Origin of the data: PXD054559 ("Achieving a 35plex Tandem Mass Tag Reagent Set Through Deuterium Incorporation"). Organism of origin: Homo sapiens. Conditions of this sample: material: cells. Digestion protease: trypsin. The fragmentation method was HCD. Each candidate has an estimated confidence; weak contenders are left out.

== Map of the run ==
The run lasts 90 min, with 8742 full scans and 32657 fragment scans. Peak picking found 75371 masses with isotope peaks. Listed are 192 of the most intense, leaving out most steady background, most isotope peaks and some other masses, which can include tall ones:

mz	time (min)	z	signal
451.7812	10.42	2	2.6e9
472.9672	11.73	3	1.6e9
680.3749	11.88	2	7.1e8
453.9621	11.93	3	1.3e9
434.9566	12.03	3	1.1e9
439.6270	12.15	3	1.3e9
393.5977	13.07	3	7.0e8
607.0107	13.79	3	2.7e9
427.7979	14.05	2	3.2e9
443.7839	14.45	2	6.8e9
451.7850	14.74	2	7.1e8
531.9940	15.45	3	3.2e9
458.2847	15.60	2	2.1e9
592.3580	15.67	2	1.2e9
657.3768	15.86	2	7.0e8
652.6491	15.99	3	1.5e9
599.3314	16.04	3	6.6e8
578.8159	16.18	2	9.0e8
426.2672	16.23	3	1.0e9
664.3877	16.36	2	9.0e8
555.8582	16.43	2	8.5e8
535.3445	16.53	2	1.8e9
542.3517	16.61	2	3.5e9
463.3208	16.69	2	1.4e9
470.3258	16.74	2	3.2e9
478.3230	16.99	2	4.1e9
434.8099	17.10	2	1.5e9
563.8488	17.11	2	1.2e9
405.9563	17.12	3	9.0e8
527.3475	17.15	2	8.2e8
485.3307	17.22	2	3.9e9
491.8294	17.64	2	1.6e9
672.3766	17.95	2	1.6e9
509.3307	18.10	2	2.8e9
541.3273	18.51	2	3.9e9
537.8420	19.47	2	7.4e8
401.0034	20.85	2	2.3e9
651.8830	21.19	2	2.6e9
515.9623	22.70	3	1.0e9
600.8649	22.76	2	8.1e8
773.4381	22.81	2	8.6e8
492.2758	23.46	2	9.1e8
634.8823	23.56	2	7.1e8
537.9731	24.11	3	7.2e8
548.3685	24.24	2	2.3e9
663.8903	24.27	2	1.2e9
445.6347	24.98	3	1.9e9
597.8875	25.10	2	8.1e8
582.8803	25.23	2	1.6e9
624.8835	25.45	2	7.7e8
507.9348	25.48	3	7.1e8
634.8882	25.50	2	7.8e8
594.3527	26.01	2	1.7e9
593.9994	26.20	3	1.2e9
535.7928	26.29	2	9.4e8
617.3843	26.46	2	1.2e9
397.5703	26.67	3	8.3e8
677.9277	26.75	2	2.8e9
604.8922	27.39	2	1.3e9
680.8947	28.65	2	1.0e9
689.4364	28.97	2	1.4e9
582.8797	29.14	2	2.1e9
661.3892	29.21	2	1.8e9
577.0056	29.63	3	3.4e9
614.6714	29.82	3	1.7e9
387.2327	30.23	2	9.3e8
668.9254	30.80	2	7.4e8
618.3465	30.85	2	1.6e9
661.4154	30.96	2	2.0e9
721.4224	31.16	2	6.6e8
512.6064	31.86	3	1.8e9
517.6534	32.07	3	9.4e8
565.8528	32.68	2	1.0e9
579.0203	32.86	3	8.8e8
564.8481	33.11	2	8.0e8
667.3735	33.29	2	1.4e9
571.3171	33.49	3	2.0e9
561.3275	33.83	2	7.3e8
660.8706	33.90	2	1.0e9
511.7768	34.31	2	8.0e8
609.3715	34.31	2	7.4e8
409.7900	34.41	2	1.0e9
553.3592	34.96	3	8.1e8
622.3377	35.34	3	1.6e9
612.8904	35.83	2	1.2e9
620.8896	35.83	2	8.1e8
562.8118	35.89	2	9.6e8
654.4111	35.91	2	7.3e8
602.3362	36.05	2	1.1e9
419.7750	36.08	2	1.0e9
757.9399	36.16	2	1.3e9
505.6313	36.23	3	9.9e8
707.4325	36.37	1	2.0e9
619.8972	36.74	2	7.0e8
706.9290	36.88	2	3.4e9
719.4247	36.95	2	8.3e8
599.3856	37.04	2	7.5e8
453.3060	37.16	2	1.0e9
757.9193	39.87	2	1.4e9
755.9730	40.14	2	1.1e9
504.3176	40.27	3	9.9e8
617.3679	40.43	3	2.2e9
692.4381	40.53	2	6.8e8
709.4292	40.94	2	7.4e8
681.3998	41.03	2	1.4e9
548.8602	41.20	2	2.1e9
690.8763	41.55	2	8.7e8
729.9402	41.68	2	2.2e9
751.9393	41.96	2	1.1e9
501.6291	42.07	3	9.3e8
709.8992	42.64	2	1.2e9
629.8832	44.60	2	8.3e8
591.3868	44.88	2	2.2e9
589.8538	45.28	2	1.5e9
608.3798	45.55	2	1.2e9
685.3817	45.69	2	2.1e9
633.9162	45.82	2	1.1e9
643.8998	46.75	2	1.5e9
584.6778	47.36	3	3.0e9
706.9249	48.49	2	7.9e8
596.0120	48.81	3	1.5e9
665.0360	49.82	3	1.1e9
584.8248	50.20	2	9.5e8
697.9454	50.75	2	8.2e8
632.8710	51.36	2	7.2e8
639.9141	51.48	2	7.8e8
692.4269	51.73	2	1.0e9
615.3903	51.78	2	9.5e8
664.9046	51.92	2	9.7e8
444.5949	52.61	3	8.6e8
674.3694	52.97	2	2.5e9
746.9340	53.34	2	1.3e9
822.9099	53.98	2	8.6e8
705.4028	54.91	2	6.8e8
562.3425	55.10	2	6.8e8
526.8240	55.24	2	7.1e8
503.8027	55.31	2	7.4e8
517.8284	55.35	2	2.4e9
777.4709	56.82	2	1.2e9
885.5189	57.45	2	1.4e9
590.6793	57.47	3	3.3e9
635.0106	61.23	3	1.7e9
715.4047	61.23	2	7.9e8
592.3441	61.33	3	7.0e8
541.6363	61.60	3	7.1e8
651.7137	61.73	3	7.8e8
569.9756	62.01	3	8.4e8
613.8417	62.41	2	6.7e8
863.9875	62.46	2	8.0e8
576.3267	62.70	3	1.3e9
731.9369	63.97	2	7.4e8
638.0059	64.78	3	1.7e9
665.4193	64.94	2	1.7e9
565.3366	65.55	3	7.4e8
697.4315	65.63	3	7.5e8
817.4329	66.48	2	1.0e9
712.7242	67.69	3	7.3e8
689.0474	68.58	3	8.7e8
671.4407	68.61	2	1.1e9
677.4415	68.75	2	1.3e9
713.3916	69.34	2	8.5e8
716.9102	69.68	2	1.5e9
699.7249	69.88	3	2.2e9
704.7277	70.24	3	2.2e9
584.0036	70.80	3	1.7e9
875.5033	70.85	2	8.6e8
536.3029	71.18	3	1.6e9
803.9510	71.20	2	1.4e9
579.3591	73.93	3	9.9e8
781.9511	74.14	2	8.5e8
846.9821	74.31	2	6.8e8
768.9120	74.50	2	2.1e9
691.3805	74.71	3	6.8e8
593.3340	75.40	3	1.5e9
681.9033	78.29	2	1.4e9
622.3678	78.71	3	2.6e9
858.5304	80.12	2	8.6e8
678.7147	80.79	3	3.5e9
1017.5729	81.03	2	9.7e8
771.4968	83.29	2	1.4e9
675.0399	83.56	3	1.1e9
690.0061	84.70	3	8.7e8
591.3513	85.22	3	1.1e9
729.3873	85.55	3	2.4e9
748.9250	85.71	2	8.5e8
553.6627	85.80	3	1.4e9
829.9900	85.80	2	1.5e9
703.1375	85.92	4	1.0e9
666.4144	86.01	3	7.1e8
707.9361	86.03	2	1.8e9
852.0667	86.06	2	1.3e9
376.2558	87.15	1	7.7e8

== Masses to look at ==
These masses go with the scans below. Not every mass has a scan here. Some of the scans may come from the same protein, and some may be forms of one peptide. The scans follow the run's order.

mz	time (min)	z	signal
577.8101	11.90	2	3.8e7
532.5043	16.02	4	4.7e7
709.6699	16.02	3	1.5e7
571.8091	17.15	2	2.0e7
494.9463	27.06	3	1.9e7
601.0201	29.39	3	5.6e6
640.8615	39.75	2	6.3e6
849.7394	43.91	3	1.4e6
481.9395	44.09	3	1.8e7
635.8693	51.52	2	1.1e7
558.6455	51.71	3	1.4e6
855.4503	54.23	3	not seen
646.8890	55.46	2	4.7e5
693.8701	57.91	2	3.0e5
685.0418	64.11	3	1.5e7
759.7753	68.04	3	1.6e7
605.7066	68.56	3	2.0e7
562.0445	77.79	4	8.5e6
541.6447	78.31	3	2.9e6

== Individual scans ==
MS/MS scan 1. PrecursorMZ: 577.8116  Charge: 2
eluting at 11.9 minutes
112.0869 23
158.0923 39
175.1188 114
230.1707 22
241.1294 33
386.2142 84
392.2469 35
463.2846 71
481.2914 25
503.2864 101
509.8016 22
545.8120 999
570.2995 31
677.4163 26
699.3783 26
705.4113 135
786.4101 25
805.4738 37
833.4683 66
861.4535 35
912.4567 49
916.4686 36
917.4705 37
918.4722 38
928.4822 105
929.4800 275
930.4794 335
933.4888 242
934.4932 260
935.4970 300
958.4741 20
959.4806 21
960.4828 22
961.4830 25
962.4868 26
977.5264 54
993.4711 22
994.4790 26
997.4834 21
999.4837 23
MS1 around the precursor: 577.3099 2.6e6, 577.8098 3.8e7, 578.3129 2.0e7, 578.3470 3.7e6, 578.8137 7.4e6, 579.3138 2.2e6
Peaks accounted for:
mz,ion
175.1188,y1 +R
392.2469,b1 +(+304.21)-S
463.2846,b2 +A
705.4113,b4 +LE
833.4683,b5 +Q
158.0923,y1-NH3
386.2142,y3-CH4SO
699.3783,y6-CH4SO
962.4868,b6-H2O
677.4163,a4
805.4738,a5
545.8120,p-CH4SO^2
112.0869,imm(R-NH3)
Proposed peptides: {"(+304.21)-SALEQM(+15.99)R": 0.90}

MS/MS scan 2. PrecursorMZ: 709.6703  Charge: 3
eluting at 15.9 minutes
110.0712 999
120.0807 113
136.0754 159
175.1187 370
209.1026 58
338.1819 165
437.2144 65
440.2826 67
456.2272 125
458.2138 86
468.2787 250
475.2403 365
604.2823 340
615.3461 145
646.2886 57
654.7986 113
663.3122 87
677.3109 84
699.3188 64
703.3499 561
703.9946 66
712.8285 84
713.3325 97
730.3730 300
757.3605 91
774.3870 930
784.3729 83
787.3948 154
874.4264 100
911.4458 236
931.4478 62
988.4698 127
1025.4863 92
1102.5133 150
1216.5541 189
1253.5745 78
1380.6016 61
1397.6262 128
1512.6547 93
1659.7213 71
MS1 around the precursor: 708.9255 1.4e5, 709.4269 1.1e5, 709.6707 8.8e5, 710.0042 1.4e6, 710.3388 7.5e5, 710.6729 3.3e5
Peaks accounted for:
mz,ion
175.1187,y1 +R
338.1819,y2 +Y
475.2403,y3 +H
604.2823,y4 +E
703.3499,y5 +V
774.3870,y6 +A
911.4458,y7 +H
456.2272,y7^2
1025.4863,y8 +N
1253.5745,y11 +GGN
1397.6262,y13 +GS
699.3188,y13^2
1512.6547,y14 +D
1659.7213,y15 +F
468.2787,b1 +(+304.21)-Y
615.3461,b2 +F
730.3730,b3 +D
787.3948,b4 +G
874.4264,b5 +S
931.4478,b6 +G
988.4698,b7 +G
1102.5133,b8 +N
1216.5541,b9 +N
677.3109,b10^2 +H
712.8285,b11^2 +A
458.2138,y3-NH3
757.3605,y6-NH3
1380.6016,y13-NH3
440.2826,a1
703.9946,p-NH3^3
209.1026,int(HA)
437.2144,int(HAVE)
110.0712,imm(H)
120.0807,imm(F)
136.0754,imm(Y)
713.3325,b11^2 iso1
Proposed peptides: {"(+304.21)-YFDGSGGNNHAVEHYR": 0.99}

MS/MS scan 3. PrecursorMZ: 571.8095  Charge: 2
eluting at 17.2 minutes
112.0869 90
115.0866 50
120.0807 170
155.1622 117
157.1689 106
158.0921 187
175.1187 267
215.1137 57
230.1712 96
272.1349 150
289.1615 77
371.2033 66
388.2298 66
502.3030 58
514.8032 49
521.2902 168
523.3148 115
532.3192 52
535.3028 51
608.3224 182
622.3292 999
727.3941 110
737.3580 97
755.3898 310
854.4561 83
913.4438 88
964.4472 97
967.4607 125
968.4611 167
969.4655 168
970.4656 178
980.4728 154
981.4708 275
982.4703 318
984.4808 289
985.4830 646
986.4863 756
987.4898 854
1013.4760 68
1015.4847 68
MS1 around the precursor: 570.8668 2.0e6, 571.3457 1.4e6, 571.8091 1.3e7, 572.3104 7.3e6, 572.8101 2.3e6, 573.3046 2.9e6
Peaks accounted for:
mz,ion
175.1187,y1 +R
289.1615,y3 +GG
388.2298,y4 +V
535.3028,y5 +F
622.3292,y6 +S
737.3580,y7 +D
521.2902,b2 +(+304.21)-TD
608.3224,b3 +S
755.3898,b4 +F
854.4561,b5 +V
158.0921,y1-NH3
215.1137,y2-NH3
272.1349,y3-NH3
371.2033,y4-NH3
727.3941,a4
112.0869,imm(R-NH3)
120.0807,imm(F)
Proposed peptides: {"(+304.21)-TDSFVGGR": 0.99}

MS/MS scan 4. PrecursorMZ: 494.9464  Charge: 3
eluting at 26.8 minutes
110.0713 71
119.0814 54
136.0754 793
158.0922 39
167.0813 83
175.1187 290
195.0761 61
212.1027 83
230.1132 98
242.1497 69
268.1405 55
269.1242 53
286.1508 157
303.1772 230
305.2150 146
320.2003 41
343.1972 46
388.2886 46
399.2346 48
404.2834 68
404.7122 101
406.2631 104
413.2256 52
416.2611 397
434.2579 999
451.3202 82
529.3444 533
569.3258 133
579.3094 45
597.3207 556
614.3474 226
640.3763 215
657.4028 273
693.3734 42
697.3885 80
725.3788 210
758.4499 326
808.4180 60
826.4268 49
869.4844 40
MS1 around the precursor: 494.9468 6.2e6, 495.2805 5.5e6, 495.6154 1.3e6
Peaks accounted for:
mz,ion
175.1187,y1 +R
303.1772,y2 +Q
416.2611,y3 +I
529.3444,y4 +L
657.4028,y5 +Q
758.4499,y6 +T
434.2579,b1 +(+304.21)-E
597.3207,b2 +Y
725.3788,b3 +Q
826.4268,b4 +T
158.0922,y1-NH3
286.1508,y2-NH3
399.2346,y3-NH3
640.3763,y5-NH3
869.4844,y7-NH3
579.3094,b2-H2O
808.4180,b4-H2O
406.2631,a1
569.3258,a2
697.3885,a3
212.1027,int(QT-H2O)
230.1132,int(QT)
242.1497,int(QL)
343.1972,int(TQL)
136.0754,imm(Y)
305.2150,cleaved tag
Proposed peptides: {"(+304.21)-EYQTQLIQR": 0.99}

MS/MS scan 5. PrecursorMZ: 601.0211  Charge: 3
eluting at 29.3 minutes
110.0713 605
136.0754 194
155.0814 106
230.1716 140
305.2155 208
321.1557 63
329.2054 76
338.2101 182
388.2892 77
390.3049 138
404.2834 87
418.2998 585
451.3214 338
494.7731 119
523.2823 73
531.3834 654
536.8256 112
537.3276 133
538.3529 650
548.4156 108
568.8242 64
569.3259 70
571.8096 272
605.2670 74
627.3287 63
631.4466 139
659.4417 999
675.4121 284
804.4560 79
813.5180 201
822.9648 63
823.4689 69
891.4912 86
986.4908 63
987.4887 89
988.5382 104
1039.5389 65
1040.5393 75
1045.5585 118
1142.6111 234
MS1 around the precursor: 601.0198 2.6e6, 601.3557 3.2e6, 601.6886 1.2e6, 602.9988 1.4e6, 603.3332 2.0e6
Peaks accounted for:
mz,ion
451.3214,y1 +K(+304.21)
538.3529,y2 +S
675.4121,y3 +H
338.2101,y3^2
804.4560,y4 +E
891.4912,y5 +S
988.5382,y6 +P
494.7731,y6^2
1045.5585,y7 +G
523.2823,y7^2
1142.6111,y8 +P
571.8096,y8^2
418.2998,b1 +(+304.21)-L
531.3834,b2 +L
659.4417,b3 +Q
813.5180,b5 +PG
329.2054,y3-H2O^2
627.3287,y9-NH3^2
390.3049,a1
631.4466,a3
155.0814,int(PG)
605.2670,int(PGPSEH)
110.0713,imm(H)
305.2155,cleaved tag
Proposed peptides: {"(+304.21)-LLQPGPSEHSK(+304.21)": 0.99}

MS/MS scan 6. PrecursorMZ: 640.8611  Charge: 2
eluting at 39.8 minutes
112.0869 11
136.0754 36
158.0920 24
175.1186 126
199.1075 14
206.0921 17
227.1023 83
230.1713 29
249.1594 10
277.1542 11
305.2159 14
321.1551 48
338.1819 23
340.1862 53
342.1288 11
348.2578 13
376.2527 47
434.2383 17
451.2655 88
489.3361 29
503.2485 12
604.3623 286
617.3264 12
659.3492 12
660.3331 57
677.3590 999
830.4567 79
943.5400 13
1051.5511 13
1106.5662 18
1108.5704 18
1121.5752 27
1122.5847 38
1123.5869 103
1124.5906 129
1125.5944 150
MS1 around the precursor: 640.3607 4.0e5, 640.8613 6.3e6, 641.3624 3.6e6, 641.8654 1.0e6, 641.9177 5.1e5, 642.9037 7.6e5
Peaks accounted for:
mz,ion
175.1186,y1 +R
338.1819,y2 +Y
451.2655,y3 +I
677.3590,y5 +PE
376.2527,b1 +(+304.21)-A
489.3361,b2 +L
604.3623,b3 +D
830.4567,b5 +PE
943.5400,b6 +I
158.0920,y1-NH3
321.1551,y2-NH3
434.2383,y3-NH3
659.3492,y5-H2O
660.3331,y5-NH3
348.2578,a1
199.1075,int(PE-CO)
227.1023,int(PE)
249.1594,int(IY-CO)
277.1542,int(IY)
340.1862,int(PEI)
342.1288,int(DPE)
503.2485,int(PEIY)
112.0869,imm(R-NH3)
136.0754,imm(Y)
305.2159,cleaved tag
Proposed peptides: {"(+304.21)-ALDPEIYR": 0.99}

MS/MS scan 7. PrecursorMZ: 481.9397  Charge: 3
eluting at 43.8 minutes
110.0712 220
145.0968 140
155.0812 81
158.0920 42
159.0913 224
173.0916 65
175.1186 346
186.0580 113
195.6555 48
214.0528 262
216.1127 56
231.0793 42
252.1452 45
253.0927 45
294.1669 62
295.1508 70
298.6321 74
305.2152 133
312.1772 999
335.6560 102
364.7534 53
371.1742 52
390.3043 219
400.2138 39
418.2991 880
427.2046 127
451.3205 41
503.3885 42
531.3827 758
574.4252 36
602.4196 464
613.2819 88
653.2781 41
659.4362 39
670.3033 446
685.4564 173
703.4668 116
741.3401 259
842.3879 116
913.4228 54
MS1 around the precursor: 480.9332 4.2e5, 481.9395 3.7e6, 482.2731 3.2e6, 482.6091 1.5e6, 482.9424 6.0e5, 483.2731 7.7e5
Peaks accounted for:
mz,ion
175.1186,y1 +R
312.1772,y2 +H
427.2046,y3 +D
613.2819,y4 +W
670.3033,y5 +G
335.6560,y5^2
741.3401,y6 +A
371.1742,y6^2
842.3879,y7 +T
913.4228,y8 +A
418.2991,b1 +(+304.21)-I
531.3827,b2 +L
602.4196,b3 +A
703.4668,b4 +T
158.0920,y1-NH3
294.1669,y2-H2O
295.1508,y2-NH3
298.6321,y4-NH3^2
653.2781,y5-NH3
685.4564,b4-H2O
390.3043,a1
503.3885,a2
574.4252,a3
145.0968,int(AT-CO)
155.0812,int(AT-H2O)
173.0916,int(AT)
253.0927,int(DH)
110.0712,imm(H)
159.0913,imm(W)
305.2152,cleaved tag
Proposed peptides: {"(+304.21)-ILATAGWDHR": 0.99}

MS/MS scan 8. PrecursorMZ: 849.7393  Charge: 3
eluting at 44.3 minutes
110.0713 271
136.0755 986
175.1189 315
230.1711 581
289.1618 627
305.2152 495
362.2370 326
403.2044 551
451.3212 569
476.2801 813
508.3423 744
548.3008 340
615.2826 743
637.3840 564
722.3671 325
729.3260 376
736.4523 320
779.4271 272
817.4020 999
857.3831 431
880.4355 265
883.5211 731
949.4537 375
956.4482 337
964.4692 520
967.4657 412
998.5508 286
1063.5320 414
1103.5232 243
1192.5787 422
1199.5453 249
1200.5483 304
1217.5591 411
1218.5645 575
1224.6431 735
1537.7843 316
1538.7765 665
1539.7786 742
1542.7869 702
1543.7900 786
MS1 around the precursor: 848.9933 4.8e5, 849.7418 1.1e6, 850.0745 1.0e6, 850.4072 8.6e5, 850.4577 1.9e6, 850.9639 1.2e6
Peaks accounted for:
mz,ion
175.1189,y1 +R
289.1618,y2 +N
403.2044,y3 +N
615.2826,y5 +PN(+0.98)
729.3260,y6 +N
857.3831,y7 +Q
956.4482,y8 +V
1103.5232,y9 +F
548.3008,b2 +(+304.21)-QD
722.3671,b4 +SS
880.4355,b6 +TG
967.4657,b7 +S
1217.5591,b9 +YS
949.4537,b7-H2O
1199.5453,b9-H2O
136.0755,imm(Y)
305.2152,cleaved tag
1200.5483,b9-H2O iso1
1218.5645,b9 iso1
Proposed peptides: {"(+304.21)-QDSSTGSYSINFVQNPN(+0.98)NNR": 0.85, "(+304.21)-QDSSTGSYSINFVQNPNN(+0.98)NR": 0.10}

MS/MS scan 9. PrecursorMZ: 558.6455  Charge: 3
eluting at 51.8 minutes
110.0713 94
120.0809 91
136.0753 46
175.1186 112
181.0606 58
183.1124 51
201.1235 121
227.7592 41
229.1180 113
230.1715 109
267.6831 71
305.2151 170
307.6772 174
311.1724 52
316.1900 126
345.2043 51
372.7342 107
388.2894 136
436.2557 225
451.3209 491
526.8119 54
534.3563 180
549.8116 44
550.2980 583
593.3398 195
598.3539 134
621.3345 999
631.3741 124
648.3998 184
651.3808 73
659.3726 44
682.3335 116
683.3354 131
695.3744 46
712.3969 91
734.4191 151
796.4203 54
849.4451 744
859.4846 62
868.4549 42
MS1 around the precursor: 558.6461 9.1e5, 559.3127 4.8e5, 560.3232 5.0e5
Peaks accounted for:
mz,ion
451.3209,y1 +K(+304.21)
598.3539,y2 +M(+15.99)
712.3969,y3 +N
436.2557,b1 +(+304.21)-M
550.2980,b2 +N
621.3345,b3 +A
734.4191,b4 +L
849.4451,b5 +D
534.3563,y2-CH4SO
648.3998,y3-CH4SO
695.3744,y3-NH3
593.3398,a3
201.1235,int(LD-CO)
229.1180,int(LD)
305.2151,cleaved tag
Proposed peptides: {"(+304.21)-MNALDLNM(+15.99)K(+304.21)": 0.99}

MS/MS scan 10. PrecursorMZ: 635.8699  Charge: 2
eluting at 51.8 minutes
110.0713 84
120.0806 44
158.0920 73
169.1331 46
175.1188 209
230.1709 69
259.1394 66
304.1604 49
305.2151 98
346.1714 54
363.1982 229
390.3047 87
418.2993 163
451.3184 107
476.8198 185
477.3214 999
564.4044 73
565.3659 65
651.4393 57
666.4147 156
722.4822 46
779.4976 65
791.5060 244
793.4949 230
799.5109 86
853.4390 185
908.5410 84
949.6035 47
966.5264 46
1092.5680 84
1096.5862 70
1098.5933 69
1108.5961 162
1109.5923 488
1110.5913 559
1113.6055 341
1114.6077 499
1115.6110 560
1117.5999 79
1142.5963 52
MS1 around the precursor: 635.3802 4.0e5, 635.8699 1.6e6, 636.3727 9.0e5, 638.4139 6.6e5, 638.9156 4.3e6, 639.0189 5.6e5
Peaks accounted for:
mz,ion
175.1188,y1 +R
363.1982,y3 +ST
853.4390,y7
418.2993,b1 +(+304.21)-I
565.3659,b2 +F
666.4147,b3 +T
779.4976,b4 +I
908.5410,b5 +E
158.0920,y1-NH3
259.1394,y2-NH3
346.1714,y3-NH3
390.3047,a1
120.0806,imm(F)
305.2151,cleaved tag
Proposed peptides: {"(+304.21)-IFTIESTR": 0.99}

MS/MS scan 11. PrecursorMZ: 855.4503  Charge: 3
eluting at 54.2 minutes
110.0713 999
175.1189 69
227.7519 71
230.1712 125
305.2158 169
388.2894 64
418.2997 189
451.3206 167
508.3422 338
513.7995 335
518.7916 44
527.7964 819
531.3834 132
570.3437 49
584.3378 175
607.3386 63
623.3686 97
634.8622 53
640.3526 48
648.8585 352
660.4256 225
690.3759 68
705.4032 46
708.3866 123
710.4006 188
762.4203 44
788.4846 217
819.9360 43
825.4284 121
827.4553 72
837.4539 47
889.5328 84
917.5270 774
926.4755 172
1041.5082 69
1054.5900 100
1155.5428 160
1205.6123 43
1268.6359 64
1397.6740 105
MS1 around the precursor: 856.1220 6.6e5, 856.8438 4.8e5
Peaks accounted for:
mz,ion
451.3206,y1 +K(+304.21)
508.3422,y2 +G
623.3686,y3 +D
710.4006,y4 +S
825.4284,y5 +D
926.4755,y6 +T
1041.5082,y7 +D
1155.5428,y8 +N
1268.6359,y9 +I
1397.6740,y10 +E
418.2997,b1 +(+304.21)-L
531.3834,b2 +L
660.4256,b3 +E
788.4846,b4 +Q
917.5270,b5 +E
1054.5900,b6 +H
527.7964,b6^2
584.3378,b7^2 +I
648.8585,b8^2 +E
705.4032,b9^2 +I
762.4203,b10^2 +N
819.9360,b11^2 +D
518.7916,b6-H2O^2
640.3526,b8-NH3^2
889.5328,a5
110.0713,imm(H)
305.2158,cleaved tag
Proposed peptides: {"(+304.21)-LLEQEHIEINDTDSDGK(+304.21)": 0.99}

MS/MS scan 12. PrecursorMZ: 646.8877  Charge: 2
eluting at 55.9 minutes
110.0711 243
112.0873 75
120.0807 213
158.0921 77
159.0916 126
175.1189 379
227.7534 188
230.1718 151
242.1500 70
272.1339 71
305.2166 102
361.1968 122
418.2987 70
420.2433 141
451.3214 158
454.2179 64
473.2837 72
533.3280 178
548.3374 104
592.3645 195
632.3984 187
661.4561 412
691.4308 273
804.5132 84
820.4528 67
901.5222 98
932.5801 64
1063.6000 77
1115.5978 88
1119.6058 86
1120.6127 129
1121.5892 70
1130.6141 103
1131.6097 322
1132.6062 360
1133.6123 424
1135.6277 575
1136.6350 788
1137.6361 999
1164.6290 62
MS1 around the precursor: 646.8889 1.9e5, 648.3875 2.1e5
Peaks accounted for:
mz,ion
175.1189,y1 +R
361.1968,y2 +W
901.5222,y7
592.3645,b3 +(+304.21)-SSL
691.4308,b4 +V
804.5132,b5 +I
932.5801,b6 +Q
158.0921,y1-NH3
112.0873,imm(R-NH3)
159.0916,imm(W)
305.2166,cleaved tag
Proposed peptides: {"(+304.21)-SSLVIQWR": 0.99}

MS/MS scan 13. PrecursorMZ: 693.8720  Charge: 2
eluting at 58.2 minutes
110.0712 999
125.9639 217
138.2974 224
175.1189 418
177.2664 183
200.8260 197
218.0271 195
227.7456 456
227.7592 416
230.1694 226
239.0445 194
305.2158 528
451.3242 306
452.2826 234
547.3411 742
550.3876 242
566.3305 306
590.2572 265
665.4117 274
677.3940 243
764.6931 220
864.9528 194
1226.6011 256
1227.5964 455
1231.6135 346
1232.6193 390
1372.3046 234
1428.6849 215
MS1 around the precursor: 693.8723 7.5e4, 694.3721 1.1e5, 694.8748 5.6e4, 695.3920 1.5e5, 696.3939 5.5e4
Peaks accounted for: no ion series assigned
Proposed peptides: unknown

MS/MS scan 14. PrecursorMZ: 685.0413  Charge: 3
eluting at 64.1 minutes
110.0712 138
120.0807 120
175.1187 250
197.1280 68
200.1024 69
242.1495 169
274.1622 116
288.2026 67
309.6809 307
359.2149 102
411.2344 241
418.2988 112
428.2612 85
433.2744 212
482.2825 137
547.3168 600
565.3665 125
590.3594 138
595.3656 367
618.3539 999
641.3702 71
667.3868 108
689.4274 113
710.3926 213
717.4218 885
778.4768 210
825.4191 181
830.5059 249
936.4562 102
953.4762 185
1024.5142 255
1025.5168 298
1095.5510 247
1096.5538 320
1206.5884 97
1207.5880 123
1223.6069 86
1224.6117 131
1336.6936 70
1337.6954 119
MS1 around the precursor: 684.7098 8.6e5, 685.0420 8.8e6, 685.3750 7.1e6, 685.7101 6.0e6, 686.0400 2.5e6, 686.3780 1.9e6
Peaks accounted for:
mz,ion
175.1187,y1 +R
288.2026,y2 +L
482.2825,y4 +GH
595.3656,y5 +L
710.3926,y6 +D
825.4191,y7 +D
953.4762,y8 +Q
1024.5142,y9 +A
1095.5510,y10 +A
1223.6069,y11 +Q
1336.6936,y12 +L
433.2744,b1 +(+304.21)-Q
547.3168,b2 +N
618.3539,b3 +A
717.4218,b4 +V
830.5059,b5 +L
936.4562,y8-NH3
1206.5884,y11-NH3
590.3594,a3
689.4274,a4
200.1024,int(QA)
242.1495,int(LQ)
110.0712,imm(H)
1025.5168,y9 iso1
1096.5538,y10 iso1
1207.5880,y11-NH3 iso1
Proposed peptides: {"(+304.21)-QNAVLQAAQDDLGHLR": 0.99}

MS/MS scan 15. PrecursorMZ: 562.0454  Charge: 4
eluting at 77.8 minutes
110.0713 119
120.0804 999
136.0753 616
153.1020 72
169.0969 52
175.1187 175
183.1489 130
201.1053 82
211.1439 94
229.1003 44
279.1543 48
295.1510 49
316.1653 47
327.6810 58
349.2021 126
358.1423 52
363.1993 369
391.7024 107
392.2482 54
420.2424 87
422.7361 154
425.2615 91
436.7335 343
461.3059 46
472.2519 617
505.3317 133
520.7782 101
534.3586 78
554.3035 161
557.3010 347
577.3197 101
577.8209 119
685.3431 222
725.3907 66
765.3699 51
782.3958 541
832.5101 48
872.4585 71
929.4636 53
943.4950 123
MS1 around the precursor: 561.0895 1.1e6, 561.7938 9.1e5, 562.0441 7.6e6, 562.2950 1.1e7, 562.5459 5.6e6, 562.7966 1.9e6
Peaks accounted for:
mz,ion
175.1187,y1 +R
425.2615,y3 +LH
554.3035,y4 +E
685.3431,y5 +M
782.3958,y6 +P
391.7024,y6^2
929.4636,y7 +F
420.2424,b1 +(+304.21)-D
557.3010,b2 +H
279.1543,b2^2
327.6810,b3^2 +P
725.3907,b4 +A
363.1993,b4^2
872.4585,b5 +F
436.7335,b5^2
943.4950,b6 +A
472.2519,b6^2
520.7782,b7^2 +P
577.3197,b8^2 +L
295.1510,y2-NH3
765.3699,y6-NH3
392.2482,a1
169.0969,int(PA)
183.1489,int(PL-CO)
201.1053,int(PM-CO)
211.1439,int(PL)
229.1003,int(PM)
316.1653,int(PAF)
358.1423,int(PME)
110.0713,imm(H)
120.0804,imm(F)
136.0753,imm(Y)
577.8209,b8^2 iso1
Proposed peptides: {"(+304.21)-DHPAFAPLYFPMELHR": 0.99}

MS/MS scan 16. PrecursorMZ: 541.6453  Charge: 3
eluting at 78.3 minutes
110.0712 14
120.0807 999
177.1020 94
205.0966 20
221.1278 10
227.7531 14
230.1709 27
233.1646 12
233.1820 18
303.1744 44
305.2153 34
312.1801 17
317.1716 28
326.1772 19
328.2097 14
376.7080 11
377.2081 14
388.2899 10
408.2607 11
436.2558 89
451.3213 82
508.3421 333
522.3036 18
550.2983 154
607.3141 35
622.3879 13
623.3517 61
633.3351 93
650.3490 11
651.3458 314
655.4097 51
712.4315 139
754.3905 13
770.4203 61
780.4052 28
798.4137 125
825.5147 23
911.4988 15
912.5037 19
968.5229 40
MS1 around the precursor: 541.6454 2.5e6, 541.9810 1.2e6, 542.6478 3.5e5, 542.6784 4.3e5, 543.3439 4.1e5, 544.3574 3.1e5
Peaks accounted for:
mz,ion
451.3213,y1 +K(+304.21)
508.3421,y2 +G
655.4097,y3 +F
328.2097,y3^2
712.4315,y4 +G
825.5147,y5 +L
436.2558,b1 +(+304.21)-M
550.2983,b2 +N
651.3458,b3 +T
798.4137,b4 +F
911.4988,b5 +L
968.5229,b6 +G
633.3351,b3-H2O
780.4052,b4-H2O
408.2607,a1
522.3036,a2
623.3517,a3
770.4203,a4
177.1020,int(GF-CO)
205.0966,int(GF)
120.0807,imm(F)
305.2153,cleaved tag
Proposed peptides: {"(+304.21)-MNTFLGFGK(+304.21)": 0.99}

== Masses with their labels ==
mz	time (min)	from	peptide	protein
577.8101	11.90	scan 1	(+304.21)-SALEQM(+15.99)R	DYNC1H1
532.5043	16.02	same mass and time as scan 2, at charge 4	(+304.21)-YFDGSGGNNHAVEHYR	USP5
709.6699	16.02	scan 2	(+304.21)-YFDGSGGNNHAVEHYR	USP5
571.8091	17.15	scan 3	(+304.21)-TDSFVGGR	ALDH5A1
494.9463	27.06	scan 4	(+304.21)-EYQTQLIQR	DYNC1H1
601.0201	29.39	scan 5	(+304.21)-LLQPGPSEHSK(+304.21)	RNASEL
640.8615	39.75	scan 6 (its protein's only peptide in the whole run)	(+304.21)-ALDPEIYR	ALG13 (rests on one peptide)
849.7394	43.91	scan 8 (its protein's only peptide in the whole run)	(+304.21)-QDSSTGSYSINFVQNPN(+0.98)NNR (site uncertain)	TTC1 (rests on one peptide)
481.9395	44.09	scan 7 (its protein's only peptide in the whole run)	(+304.21)-ILATAGWDHR	GNB1L (rests on one peptide)
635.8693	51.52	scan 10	(+304.21)-IFTIESTR	DYNC1H1
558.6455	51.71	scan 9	(+304.21)-MNALDLNM(+15.99)K(+304.21)	HMOX2
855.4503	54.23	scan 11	(+304.21)-LLEQEHIEINDTDSDGK(+304.21)	RNASEL
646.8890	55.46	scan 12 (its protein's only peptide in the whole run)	(+304.21)-SSLVIQWR	NTN1 (rests on one peptide)
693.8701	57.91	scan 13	unassigned	-
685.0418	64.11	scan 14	(+304.21)-QNAVLQAAQDDLGHLR	RABEP1
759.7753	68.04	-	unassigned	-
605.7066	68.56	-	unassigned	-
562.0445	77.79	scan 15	(+304.21)-DHPAFAPLYFPMELHR	HMOX2
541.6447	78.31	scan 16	(+304.21)-MNTFLGFGK(+304.21)	USP5

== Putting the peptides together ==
- Scans 1, 4 and 10: 3 peptides of Cytoplasmic dynein 1 heavy chain 1 (DYNC1H1, Q14204). These scans cover residues 60-66, 603-611 and 717-724 of its 4646 residues.
- Scans 2 and 16: 2 peptides of Ubiquitin carboxyl-terminal hydrolase 5 (USP5, P45974). These scans cover residues 47-55 and 223-238 of its 858 residues.
- Scans 5 and 11: 2 peptides of 2-5A-dependent ribonuclease (RNASEL, Q05823). These scans cover residues 258-274 and 617-627 of its 741 residues.
- Scans 9 and 15: 2 peptides of Heme oxygenase 2 (HMOX2, P30519). These scans cover residues 90-105 and 206-214 of its 316 residues.